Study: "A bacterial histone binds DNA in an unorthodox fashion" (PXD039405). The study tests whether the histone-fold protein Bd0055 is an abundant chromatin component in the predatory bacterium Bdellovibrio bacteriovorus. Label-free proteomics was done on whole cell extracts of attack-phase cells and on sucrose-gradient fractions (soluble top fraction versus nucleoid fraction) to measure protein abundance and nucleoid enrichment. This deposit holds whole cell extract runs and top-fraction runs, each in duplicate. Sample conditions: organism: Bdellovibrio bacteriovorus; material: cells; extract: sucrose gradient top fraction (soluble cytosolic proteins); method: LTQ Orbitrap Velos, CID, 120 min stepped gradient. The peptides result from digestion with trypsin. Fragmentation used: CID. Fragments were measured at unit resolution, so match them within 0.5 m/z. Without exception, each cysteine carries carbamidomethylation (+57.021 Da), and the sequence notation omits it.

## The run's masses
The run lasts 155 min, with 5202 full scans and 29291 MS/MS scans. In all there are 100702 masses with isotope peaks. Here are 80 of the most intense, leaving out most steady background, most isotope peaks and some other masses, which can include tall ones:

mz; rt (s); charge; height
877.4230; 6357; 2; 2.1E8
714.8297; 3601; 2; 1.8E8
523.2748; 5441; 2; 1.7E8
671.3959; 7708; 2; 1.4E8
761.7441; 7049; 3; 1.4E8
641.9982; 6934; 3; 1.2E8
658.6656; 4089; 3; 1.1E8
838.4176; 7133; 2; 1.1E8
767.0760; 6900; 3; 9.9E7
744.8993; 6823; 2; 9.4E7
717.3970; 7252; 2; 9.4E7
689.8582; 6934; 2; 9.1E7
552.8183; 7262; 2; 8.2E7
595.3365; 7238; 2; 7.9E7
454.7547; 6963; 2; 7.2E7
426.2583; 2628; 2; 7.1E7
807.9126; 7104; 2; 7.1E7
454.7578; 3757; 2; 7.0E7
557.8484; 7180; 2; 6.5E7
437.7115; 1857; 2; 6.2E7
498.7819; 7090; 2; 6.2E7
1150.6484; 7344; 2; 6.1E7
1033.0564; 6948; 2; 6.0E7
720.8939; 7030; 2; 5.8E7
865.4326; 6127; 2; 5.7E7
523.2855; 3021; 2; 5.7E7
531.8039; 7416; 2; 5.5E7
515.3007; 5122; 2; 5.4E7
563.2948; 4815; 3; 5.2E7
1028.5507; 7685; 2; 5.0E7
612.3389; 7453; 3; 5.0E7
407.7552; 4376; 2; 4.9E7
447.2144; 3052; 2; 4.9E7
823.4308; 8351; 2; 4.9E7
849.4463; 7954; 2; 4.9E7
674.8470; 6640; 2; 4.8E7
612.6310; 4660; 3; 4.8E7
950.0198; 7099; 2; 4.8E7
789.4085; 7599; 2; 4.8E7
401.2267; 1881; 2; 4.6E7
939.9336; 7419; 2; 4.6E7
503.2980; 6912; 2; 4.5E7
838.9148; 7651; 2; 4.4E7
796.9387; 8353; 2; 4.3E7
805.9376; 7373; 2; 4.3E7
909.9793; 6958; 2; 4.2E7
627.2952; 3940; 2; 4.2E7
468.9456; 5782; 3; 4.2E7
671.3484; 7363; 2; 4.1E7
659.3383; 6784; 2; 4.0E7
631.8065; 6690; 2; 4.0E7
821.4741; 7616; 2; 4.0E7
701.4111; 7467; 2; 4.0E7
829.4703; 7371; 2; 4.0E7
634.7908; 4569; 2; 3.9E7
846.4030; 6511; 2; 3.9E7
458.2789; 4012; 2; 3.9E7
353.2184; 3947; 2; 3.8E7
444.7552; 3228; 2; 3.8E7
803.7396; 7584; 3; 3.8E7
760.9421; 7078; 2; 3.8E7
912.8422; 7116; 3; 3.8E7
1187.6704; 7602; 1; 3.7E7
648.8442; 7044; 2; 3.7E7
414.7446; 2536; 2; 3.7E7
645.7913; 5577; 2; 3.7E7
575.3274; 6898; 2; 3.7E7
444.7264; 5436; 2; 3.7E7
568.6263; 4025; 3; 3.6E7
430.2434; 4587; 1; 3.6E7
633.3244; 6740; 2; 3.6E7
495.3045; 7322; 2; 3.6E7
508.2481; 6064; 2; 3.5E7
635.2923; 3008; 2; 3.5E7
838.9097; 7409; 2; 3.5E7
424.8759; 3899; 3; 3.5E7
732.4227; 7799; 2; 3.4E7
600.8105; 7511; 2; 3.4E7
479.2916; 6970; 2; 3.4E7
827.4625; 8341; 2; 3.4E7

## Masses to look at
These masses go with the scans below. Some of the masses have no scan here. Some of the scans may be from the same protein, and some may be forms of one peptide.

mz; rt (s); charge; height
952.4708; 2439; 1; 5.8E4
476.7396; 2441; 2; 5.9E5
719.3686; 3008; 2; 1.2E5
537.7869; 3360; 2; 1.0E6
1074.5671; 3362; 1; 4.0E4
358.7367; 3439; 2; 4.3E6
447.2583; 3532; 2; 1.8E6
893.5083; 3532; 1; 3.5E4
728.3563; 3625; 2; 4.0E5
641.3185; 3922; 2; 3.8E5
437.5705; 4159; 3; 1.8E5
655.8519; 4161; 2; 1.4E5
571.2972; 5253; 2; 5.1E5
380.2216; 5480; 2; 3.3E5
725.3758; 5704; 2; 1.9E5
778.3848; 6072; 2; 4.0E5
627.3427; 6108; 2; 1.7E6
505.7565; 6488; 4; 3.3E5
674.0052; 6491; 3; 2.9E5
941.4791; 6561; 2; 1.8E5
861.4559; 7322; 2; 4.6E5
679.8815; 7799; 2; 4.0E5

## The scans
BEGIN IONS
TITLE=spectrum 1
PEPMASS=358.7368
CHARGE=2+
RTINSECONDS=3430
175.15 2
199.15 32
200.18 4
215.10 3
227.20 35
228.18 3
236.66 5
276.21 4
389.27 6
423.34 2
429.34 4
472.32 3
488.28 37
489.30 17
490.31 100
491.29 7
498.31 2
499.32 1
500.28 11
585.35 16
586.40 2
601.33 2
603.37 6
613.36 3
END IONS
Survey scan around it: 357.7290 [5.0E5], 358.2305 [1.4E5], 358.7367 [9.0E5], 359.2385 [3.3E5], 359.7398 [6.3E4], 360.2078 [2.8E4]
Ions assigned: 199.15: a2; 227.20: b2; 472.32: y5-H2O; 490.31: y5; 491.29: y5 13C; 585.35: y6-H2O; 603.37: y6
Rank 1: LIGKSAK
Probability: 0.70
Runners-up: none of these (confidence 0.30)

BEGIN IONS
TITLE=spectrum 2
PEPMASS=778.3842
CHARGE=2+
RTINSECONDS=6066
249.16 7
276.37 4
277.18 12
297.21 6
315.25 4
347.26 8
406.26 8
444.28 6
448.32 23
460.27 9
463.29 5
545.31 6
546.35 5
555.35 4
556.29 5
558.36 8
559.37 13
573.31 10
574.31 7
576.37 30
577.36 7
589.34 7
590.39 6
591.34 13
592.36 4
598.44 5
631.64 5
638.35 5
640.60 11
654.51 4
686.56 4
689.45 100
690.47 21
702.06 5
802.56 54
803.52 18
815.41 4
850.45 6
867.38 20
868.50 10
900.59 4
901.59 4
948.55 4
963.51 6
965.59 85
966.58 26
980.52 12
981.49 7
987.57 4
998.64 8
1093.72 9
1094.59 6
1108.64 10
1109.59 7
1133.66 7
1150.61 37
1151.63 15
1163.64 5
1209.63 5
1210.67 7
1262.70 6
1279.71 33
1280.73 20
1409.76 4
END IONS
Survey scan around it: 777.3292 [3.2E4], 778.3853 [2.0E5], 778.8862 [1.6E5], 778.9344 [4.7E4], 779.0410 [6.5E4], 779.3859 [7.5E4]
Ions assigned: 249.16: a2; 277.18: b2; 347.26: y3; 406.26: b3; 448.32: y4; 463.29: b4; 558.36: y5-H2O; 559.37: y5-NH3; 573.31: b5-H2O; 576.37: y5; 577.36: y5 13C; 591.34: b5; 592.36: b5 13C; 640.60: y11++; 689.45: y6; 690.47: y6 13C; 802.56: y7; 803.52: y7 13C; 850.45: b7-NH3; 867.38: b7; 868.50: b7 13C; 948.55: y8-NH3; 963.51: b8-NH3; 965.59: y8; 966.58: y8 13C; 980.52: b8; 981.49: b8 13C; 1093.72: y9; 1094.59: y9 13C; 1108.64: b9; 1109.59: b9 13C; 1133.66: y10-NH3; 1150.61: y10; 1151.63: y10 13C; 1209.63: b10; 1279.71: y11; 1280.73: b11; 1409.76: b12
Rank 1: FEEGQYILQTAEK
Probability: 0.99

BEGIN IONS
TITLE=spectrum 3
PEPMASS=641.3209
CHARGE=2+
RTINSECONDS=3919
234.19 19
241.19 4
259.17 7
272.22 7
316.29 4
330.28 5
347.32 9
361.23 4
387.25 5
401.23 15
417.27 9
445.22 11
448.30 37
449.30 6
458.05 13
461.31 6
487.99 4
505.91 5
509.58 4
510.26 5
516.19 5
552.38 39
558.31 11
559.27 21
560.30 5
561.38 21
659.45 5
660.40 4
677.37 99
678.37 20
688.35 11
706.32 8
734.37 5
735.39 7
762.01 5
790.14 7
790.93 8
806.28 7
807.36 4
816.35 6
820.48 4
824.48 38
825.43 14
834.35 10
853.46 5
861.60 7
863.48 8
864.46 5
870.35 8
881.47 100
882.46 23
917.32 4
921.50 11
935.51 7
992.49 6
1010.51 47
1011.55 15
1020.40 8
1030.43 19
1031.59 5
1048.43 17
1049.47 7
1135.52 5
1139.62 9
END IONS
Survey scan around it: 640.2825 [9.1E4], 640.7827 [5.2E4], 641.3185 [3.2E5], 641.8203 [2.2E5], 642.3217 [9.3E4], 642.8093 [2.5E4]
Ions assigned: 234.19: y2; 272.22: b3; 347.32: y3; 401.23: b4; 448.30: y4; 449.30: y4 13C; 505.91: y9++; 558.31: y5-H2O; 559.27: y5-NH3; 560.30: y5-NH3 13C; 561.38: y10-H2O++; 659.45: y6-H2O; 677.37: y6; 678.37: y6 13C; 688.35: b7-H2O; 706.32: b7; 816.35: b8-H2O; 824.48: y7; 825.43: y7 13C; 834.35: b8; 863.48: y8-H2O; 881.47: y8; 882.46: y8 13C; 917.32: b9-H2O; 935.51: b9; 992.49: y9-H2O; 1010.51: y9; 1011.55: y9 13C; 1030.43: b10-H2O; 1048.43: b10; 1049.47: b10 13C; 1135.52: b11; 1139.62: y10
Rank 1: AAEEGFTQTISK
Probability: 0.99

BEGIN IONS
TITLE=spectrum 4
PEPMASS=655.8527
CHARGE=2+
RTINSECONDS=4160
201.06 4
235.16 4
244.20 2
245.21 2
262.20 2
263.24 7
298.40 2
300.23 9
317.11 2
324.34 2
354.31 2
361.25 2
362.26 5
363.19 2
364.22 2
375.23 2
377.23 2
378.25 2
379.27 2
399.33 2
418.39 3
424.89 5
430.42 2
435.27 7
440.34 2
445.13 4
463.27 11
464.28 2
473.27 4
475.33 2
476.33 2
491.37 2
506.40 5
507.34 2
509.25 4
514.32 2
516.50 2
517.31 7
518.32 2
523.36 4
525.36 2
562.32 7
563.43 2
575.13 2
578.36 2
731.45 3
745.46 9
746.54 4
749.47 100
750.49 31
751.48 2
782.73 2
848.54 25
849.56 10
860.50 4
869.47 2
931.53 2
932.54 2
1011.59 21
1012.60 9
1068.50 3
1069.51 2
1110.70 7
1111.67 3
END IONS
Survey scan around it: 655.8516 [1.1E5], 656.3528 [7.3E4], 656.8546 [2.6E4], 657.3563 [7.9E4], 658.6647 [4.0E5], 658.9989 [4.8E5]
Ions assigned: 201.06: b2; 300.23: b3; 424.89: y7++; 435.27: a4; 463.27: b4; 464.28: b4 13C; 523.36: y4; 562.32: b5; 563.43: b5 13C; 731.45: y6-H2O; 749.47: y6; 750.49: y6 13C; 848.54: y7; 849.56: y7 13C; 1011.59: y8; 1012.60: y8 13C; 1110.70: y9; 1111.67: y9 13C
Rank 1: AEVYVPETFKK
Probability: 0.99

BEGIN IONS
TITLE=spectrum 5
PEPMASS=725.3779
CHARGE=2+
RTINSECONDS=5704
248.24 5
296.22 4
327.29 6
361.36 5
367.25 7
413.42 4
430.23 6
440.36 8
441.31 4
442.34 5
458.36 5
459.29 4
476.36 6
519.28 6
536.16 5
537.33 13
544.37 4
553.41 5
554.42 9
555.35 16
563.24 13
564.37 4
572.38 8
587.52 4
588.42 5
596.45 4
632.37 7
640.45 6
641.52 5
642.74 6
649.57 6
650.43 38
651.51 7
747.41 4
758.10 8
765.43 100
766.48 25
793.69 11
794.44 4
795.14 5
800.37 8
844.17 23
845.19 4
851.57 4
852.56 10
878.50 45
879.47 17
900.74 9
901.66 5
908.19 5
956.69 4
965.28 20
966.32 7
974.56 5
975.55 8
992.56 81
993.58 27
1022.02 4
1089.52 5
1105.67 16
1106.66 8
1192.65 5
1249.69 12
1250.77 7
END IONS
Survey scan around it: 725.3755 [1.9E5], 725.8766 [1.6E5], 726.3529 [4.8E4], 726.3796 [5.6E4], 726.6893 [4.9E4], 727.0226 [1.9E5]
Ions assigned: 248.24: y2; 327.29: b4-H2O; 361.36: y3; 430.23: a5; 440.36: b5-H2O; 476.36: y4; 544.37: a6; 553.41: y10++; 554.42: b6-H2O; 555.35: b6-NH3; 563.24: y5; 564.37: y5 13C; 572.38: b6; 632.37: y6-H2O; 650.43: y6; 651.51: y6 13C; 747.41: y7-H2O; 765.43: y7; 766.48: y7 13C; 800.37: b8; 878.50: y8; 879.47: y8 13C; 975.55: y9-NH3; 992.56: y9; 993.58: y9 13C; 1089.52: b11; 1105.67: y10; 1106.66: y10 13C; 1192.65: y11; 1249.69: y12; 1250.77: y12 13C
Rank 1: LSGSLNLDSSDITK
Probability: 0.99

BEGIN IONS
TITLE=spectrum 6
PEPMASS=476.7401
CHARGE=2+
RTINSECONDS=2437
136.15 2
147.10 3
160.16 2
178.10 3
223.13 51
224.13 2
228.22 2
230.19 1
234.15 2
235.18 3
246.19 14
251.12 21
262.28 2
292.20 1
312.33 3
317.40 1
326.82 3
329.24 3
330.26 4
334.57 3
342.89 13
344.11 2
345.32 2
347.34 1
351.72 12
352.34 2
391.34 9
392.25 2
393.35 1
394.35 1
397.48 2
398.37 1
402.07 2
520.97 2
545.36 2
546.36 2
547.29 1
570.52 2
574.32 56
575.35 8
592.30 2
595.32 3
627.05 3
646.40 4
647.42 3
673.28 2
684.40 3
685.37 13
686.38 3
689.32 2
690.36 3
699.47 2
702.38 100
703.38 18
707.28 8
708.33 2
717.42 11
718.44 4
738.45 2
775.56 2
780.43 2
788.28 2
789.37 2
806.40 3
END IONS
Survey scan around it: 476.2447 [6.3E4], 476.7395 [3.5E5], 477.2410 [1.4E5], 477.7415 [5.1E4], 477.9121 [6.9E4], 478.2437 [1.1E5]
Ions assigned: 147.10: y1; 223.13: a2; 246.19: y2; 251.12: b2; 342.89: y6-H2O++; 351.72: y6++; 574.32: y5; 684.40: y6-H2O; 685.37: y6-NH3; 686.38: y6-NH3 13C; 690.36: b6-NH3; 702.38: y6; 703.38: y6 13C; 707.28: b6; 708.33: b6 13C; 788.28: b7-H2O; 806.40: b7
Rank 1: SYQVNDVK
Probability: 0.98

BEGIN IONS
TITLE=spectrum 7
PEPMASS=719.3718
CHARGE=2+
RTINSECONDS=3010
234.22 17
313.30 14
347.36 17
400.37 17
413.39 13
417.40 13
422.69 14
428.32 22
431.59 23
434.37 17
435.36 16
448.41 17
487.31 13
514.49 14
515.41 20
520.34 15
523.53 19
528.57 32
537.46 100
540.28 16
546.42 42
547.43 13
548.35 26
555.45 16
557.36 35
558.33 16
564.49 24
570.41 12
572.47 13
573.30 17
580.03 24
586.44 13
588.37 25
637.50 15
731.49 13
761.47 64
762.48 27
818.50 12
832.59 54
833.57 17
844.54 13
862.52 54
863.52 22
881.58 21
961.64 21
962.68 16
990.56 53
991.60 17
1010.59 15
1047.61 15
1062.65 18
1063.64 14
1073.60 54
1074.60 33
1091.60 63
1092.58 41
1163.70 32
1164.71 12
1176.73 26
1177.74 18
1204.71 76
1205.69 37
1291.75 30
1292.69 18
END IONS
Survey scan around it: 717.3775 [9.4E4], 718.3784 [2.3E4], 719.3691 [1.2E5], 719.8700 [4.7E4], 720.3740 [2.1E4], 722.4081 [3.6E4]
Compared with scan 3, the neutral mass is about 156.10 Da heavier. Shared peaks include that scan's y2, y3, y4, y8 and y9. Moved by the same mass: that scan's b3 to 428.32 (b4 here), b4 to 557.36 (b5 here), b7 to 862.52 (b8 here), b8 to 990.56 (b9 here), b9 to 1091.60 (b10 here).
Ions assigned: 234.22: y2; 347.36: y3; 400.37: a4; 428.32: b4; 448.41: y4; 540.28: b5-NH3; 546.42: b10++; 557.36: b5; 558.33: b5 13C; 570.41: y10++; 761.47: b7; 762.48: b7 13C; 844.54: b8-H2O; 862.52: b8; 881.58: y8; 990.56: b9; 991.60: b9 13C; 1010.59: y9; 1073.60: b10-H2O; 1074.60: b10-H2O 13C; 1091.60: b10; 1092.58: b10 13C; 1176.73: a11; 1204.71: b11; 1205.69: b11 13C; 1291.75: b12; 1292.69: b12 13C
Rank 1: RAAEEGFTQTISK
Probability: 0.99

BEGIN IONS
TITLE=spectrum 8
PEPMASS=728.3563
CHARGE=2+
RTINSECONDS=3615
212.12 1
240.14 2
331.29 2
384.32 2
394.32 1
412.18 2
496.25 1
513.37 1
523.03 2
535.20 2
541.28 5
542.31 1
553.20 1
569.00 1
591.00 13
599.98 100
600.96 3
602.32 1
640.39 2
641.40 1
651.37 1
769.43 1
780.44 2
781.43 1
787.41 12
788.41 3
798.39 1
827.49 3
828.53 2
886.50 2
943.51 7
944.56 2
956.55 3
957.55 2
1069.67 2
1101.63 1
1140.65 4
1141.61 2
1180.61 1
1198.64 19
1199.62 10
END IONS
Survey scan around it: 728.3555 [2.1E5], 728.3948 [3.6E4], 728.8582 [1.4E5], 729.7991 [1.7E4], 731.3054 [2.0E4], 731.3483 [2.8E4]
Ions assigned: 240.14: b2-H2O; 331.29: y3; 496.25: b5-NH3; 523.03: y10++; 591.00: y12-H2O++; 599.98: y12++; 651.37: b7-H2O; 787.41: y7; 788.41: y7 13C; 798.39: b8; 886.50: y8; 943.51: y9; 944.56: y9 13C; 1198.64: y12; 1199.62: y12 13C
Rank 1: QEPGTGVEPTEVGR
Probability: 0.99

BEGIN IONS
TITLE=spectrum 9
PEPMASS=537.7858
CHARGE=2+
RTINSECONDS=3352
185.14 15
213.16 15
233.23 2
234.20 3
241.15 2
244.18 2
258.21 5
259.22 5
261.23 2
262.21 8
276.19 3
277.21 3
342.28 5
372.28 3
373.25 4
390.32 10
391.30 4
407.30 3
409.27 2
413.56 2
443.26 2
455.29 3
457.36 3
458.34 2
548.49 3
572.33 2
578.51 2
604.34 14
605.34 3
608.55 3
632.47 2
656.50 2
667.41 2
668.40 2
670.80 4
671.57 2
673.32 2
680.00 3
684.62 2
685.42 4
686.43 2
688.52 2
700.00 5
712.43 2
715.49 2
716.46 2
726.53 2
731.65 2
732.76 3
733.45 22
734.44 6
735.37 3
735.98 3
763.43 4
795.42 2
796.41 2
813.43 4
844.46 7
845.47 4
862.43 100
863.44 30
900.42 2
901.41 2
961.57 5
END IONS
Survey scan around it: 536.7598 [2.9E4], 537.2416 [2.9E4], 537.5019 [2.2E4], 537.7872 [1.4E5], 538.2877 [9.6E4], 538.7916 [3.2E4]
Ions assigned: 185.14: a2; 213.16: b2; 262.21: y2; 342.28: b3; 372.28: y3-H2O; 373.25: y3-NH3; 390.32: y3; 391.30: y3 13C; 572.33: b5; 604.34: y5; 605.34: y5 13C; 667.41: b6-H2O; 685.42: b6; 686.43: b6 13C; 715.49: y6-H2O; 716.46: y6-NH3; 733.45: y6; 734.44: y6 13C; 795.42: b7-H2O; 796.41: b7-NH3; 813.43: b7; 844.46: y7-H2O; 862.43: y7; 863.44: y7 13C; 961.57: y8
Rank 1: LVEETLQDK
Probability: 0.99

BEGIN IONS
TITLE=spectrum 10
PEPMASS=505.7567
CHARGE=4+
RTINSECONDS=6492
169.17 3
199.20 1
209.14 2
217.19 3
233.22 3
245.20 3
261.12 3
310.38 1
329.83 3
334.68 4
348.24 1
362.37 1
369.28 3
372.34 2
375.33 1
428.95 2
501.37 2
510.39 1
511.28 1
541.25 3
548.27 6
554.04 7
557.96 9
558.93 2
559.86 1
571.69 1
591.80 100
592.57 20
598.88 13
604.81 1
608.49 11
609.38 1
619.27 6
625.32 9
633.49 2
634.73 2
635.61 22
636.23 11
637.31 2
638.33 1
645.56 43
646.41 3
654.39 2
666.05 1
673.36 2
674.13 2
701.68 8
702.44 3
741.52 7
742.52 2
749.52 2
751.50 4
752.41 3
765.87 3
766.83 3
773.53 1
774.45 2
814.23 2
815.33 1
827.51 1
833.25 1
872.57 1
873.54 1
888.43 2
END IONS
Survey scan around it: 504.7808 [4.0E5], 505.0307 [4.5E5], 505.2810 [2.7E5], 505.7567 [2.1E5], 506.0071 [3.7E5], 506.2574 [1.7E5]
Ions assigned: 369.28: y3; 541.25: y5; 557.96: y10++; 608.49: y11++; 619.27: b6; 636.23: y6-H2O; 637.31: y6-H2O 13C; 701.68: y12++; 741.52: y7; 742.52: y7 13C; 765.87: y13++; 888.43: b8-H2O
Rank 1: AHPAIEWTIPYSLGDGHR
Probability: 0.99

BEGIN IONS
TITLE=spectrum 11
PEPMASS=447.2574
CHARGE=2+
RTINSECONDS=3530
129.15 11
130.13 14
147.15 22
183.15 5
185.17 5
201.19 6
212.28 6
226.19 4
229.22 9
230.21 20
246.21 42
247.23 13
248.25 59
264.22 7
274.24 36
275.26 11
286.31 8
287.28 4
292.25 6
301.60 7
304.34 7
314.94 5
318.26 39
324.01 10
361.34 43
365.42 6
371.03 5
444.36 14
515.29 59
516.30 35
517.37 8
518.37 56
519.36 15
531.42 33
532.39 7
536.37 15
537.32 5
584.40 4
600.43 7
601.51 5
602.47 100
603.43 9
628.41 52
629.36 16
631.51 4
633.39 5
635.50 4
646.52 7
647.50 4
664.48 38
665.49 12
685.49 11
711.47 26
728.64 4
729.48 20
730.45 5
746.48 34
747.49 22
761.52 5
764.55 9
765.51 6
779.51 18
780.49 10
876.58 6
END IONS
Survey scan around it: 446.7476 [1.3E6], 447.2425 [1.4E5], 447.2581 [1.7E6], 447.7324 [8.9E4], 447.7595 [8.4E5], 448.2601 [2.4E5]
Ions assigned: 129.15: y1-H2O; 130.13: y1-NH3; 147.15: y1; 230.21: y2-H2O; 248.25: y2; 264.22: a2; 274.24: b2-H2O; 292.25: b2; 361.34: y3; 444.36: b4-H2O; 531.42: y5; 532.39: y5 13C; 584.40: y6-H2O; 602.47: y6; 603.43: y6 13C; 628.41: b6-H2O; 646.52: b6; 729.48: b7-H2O
Rank 1: QYAVALTK
Probability: 0.98

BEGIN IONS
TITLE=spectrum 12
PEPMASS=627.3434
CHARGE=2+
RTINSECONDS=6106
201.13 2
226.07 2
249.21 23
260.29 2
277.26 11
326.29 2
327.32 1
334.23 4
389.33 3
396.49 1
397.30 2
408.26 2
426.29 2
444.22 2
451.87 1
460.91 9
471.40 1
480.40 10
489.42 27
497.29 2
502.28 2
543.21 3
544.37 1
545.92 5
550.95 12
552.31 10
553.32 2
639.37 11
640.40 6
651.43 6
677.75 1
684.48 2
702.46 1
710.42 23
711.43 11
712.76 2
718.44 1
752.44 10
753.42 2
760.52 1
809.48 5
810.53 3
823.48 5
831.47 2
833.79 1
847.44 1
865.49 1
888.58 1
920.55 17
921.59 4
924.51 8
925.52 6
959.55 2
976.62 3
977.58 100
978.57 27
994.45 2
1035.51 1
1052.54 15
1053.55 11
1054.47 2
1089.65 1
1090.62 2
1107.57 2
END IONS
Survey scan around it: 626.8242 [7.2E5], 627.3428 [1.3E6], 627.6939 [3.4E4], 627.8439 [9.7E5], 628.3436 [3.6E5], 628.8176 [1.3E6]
Ions assigned: 249.21: a2; 260.29: y2; 277.26: b2; 334.23: b3; 389.33: y3; 460.91: y8++; 480.40: y9-H2O++; 489.42: y9++; 545.92: y10++; 552.31: y4; 553.32: y4 13C; 651.43: y5; 702.46: b7; 752.44: y6; 753.42: y6 13C; 823.48: y7; 865.49: b8; 920.55: y8; 921.59: y8 13C; 959.55: y9-H2O; 976.62: b9-H2O; 977.58: y9; 978.57: y9 13C; 994.45: b9; 1090.62: y10
Rank 1: YLGPATVYEIK
Probability: 0.99

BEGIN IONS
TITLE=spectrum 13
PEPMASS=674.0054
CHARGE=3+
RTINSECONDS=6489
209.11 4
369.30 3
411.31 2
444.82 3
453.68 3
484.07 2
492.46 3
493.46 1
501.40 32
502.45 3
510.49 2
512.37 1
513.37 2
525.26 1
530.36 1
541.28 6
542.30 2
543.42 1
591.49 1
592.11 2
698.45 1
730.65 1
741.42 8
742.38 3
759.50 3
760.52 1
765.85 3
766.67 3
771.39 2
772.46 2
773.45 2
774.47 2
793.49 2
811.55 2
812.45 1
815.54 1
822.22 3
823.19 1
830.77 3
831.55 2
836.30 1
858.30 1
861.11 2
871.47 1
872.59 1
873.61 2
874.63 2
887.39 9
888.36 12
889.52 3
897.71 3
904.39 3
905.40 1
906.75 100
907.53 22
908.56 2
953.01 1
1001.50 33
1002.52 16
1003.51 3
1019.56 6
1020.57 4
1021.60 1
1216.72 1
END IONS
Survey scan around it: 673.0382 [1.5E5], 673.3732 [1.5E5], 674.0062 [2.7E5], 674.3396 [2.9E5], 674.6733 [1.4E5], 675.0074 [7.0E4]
Same neutral mass as scan 10, in a different charge state and at about the same time. Shared peaks include that scan's y3, y5, y7 and y13++.
Ions assigned: 209.11: b2; 369.30: y3; 453.68: b8++; 492.46: y9-H2O++; 501.40: y9++; 541.28: y5; 542.30: y5 13C; 741.42: y7; 742.38: y7 13C; 765.85: y13++; 887.39: y8-NH3; 888.36: b8-H2O; 889.52: b8-H2O 13C; 904.39: y8; 905.40: y8 13C; 906.75: y16++; 1001.50: y9; 1002.52: y9 13C; 1019.56: b9; 1020.57: b9 13C
Rank 1: AHPAIEWTIPYSLGDGHR
Probability: 0.99

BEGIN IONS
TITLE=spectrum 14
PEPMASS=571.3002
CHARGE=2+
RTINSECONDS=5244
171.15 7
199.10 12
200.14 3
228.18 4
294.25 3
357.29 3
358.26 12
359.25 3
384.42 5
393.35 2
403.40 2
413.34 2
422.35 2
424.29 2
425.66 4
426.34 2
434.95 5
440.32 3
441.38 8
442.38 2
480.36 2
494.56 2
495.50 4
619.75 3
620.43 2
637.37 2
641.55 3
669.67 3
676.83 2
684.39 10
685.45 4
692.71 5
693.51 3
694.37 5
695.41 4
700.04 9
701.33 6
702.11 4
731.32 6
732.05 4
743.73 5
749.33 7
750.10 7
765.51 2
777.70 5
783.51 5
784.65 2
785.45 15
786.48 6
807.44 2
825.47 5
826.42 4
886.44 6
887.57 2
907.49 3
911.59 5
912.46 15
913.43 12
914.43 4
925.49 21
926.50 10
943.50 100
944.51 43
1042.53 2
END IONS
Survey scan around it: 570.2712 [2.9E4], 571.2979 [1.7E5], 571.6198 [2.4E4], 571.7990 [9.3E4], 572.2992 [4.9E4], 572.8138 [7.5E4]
Ions assigned: 171.15: a2; 199.10: b2; 228.18: a3; 294.25: y2; 357.29: b4; 424.29: y3-NH3; 440.32: b5-H2O; 441.38: y3; 442.38: y3 13C; 684.39: y5; 685.45: y5 13C; 701.33: b7; 785.45: y6; 786.48: y6 13C; 886.44: y7; 887.57: y7 13C; 925.49: y8-H2O; 943.50: y8; 944.51: y8 13C; 1042.53: y9
Rank 1: VVGTTQDFFK
Probability: 0.99

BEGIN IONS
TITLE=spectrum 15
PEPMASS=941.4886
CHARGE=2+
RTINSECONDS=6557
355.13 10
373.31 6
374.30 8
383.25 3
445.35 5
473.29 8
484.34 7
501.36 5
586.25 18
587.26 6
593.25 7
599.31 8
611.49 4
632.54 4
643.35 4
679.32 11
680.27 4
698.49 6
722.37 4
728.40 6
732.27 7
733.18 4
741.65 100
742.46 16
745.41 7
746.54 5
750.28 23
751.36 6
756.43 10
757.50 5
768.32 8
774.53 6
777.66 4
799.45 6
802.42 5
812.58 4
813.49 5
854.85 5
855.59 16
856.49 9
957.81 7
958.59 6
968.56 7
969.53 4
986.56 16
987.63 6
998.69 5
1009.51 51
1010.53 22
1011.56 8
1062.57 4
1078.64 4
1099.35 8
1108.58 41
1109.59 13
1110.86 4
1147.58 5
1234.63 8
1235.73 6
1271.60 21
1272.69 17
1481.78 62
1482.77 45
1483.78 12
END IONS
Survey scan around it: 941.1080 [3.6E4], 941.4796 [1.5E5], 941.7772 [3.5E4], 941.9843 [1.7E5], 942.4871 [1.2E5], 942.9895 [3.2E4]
Ions assigned: 355.13: y3; 373.31: a4; 383.25: b4-H2O; 484.34: y4; 593.25: b6-H2O; 599.31: y5; 611.49: b6; 728.40: y6; 741.65: y13++; 756.43: b7-H2O; 757.50: b7-H2O 13C; 774.53: b7; 799.45: y7; 855.59: b8-H2O; 856.49: b8-H2O 13C; 968.56: b9-H2O; 969.53: b9-H2O 13C; 986.56: b9; 987.63: b9 13C; 1009.51: y9; 1010.53: y9 13C; 1108.58: y10; 1109.59: y10 13C; 1271.60: y11; 1272.69: y11 13C; 1481.78: y13; 1482.77: y13 13C
Rank 1: ETGIPLYVLPAEDEHAK
Probability: 0.90

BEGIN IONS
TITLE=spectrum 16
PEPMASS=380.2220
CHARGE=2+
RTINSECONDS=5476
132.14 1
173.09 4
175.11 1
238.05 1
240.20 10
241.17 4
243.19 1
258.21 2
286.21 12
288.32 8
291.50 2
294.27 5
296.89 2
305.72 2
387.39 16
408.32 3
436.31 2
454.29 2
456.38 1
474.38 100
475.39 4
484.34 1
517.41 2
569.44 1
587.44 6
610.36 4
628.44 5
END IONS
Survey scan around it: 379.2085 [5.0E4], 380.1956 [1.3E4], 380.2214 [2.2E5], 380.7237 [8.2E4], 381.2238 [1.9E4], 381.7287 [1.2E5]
Ions assigned: 132.14: y1; 173.09: b2; 258.21: a3; 286.21: b3; 288.32: y2; 294.27: y5++; 387.39: y3; 454.29: b5-H2O; 456.38: y4-H2O; 474.38: y4; 475.39: y4 13C; 569.44: y5-H2O; 587.44: y5; 610.36: b6-H2O; 628.44: b6
Rank 1: DGLSVRI
Probability: 0.99

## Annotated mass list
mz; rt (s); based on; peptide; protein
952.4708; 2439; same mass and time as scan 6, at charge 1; SYQVNDVK; hemH
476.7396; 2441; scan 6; SYQVNDVK; hemH
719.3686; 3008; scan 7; RAAEEGFTQTISK; ABC-type antimicrobial peptide transporter, permease component (Q6MNW8)
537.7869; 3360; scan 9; LVEETLQDK; hemH
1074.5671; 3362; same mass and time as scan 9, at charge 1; LVEETLQDK; hemH
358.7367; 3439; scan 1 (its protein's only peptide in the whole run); LIGKSAK (uncertain); NeuB family protein (A0AAQ1SQH2), if the peptide is right (rests on one peptide)
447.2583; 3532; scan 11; QYAVALTK; Uncharacterized protein (Q6MP73)
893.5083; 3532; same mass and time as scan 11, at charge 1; QYAVALTK; Uncharacterized protein (Q6MP73)
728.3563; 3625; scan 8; QEPGTGVEPTEVGR; Adhesin domain-containing protein (Q6MI60)
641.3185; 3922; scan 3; AAEEGFTQTISK; ABC-type antimicrobial peptide transporter, permease component (Q6MNW8)
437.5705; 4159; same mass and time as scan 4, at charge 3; AEVYVPETFKK; Adhesin domain-containing protein (Q6MI60)
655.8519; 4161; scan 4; AEVYVPETFKK; Adhesin domain-containing protein (Q6MI60)
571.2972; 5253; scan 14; VVGTTQDFFK; ABC-type antimicrobial peptide transporter, permease component (Q6MNW8)
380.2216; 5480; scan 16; DGLSVRI; ABC-type antimicrobial peptide transporter, permease component (Q6MNW8)
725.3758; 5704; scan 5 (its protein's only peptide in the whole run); LSGSLNLDSSDITK; Lipid/polyisoprenoid-binding YceI-like domain-containing protein (Q6MJE2) (rests on one peptide)
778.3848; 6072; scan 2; FEEGQYILQTAEK; Adhesin domain-containing protein (Q6MI60)
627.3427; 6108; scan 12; YLGPATVYEIK; Uncharacterized protein (Q6MP73)
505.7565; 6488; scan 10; AHPAIEWTIPYSLGDGHR; ABC-type antimicrobial peptide transporter, permease component (Q6MNW8)
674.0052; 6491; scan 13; AHPAIEWTIPYSLGDGHR; ABC-type antimicrobial peptide transporter, permease component (Q6MNW8)
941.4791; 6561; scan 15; ETGIPLYVLPAEDEHAK; Uncharacterized protein (Q6MP73)
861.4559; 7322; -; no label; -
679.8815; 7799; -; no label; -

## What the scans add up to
- Scans 2, 4 and 8: 3 peptides of Adhesin domain-containing protein (Bd3310, Q6MI60). These scans cover residues 95-107, 142-152 and 190-203 of its 220 residues.
- Scans 3, 7, 10, 13, 14 and 16: 5 peptides of ABC-type antimicrobial peptide transporter, permease component (Bd1112, Q6MNW8). These scans cover residues 41-53, 92-109, 113-122 and 415-421 of its 421 residues.
- Scans 6 and 9: 2 peptides of Ferrochelatase (hemH, Q6MHT3). These scans cover residues 16-23 and 174-182 of its 335 residues.
- Scans 11, 12 and 15: 3 peptides of Uncharacterized protein (Bd0991, Q6MP73). These scans cover residues 106-113, 144-160 and 173-183 of its 193 residues.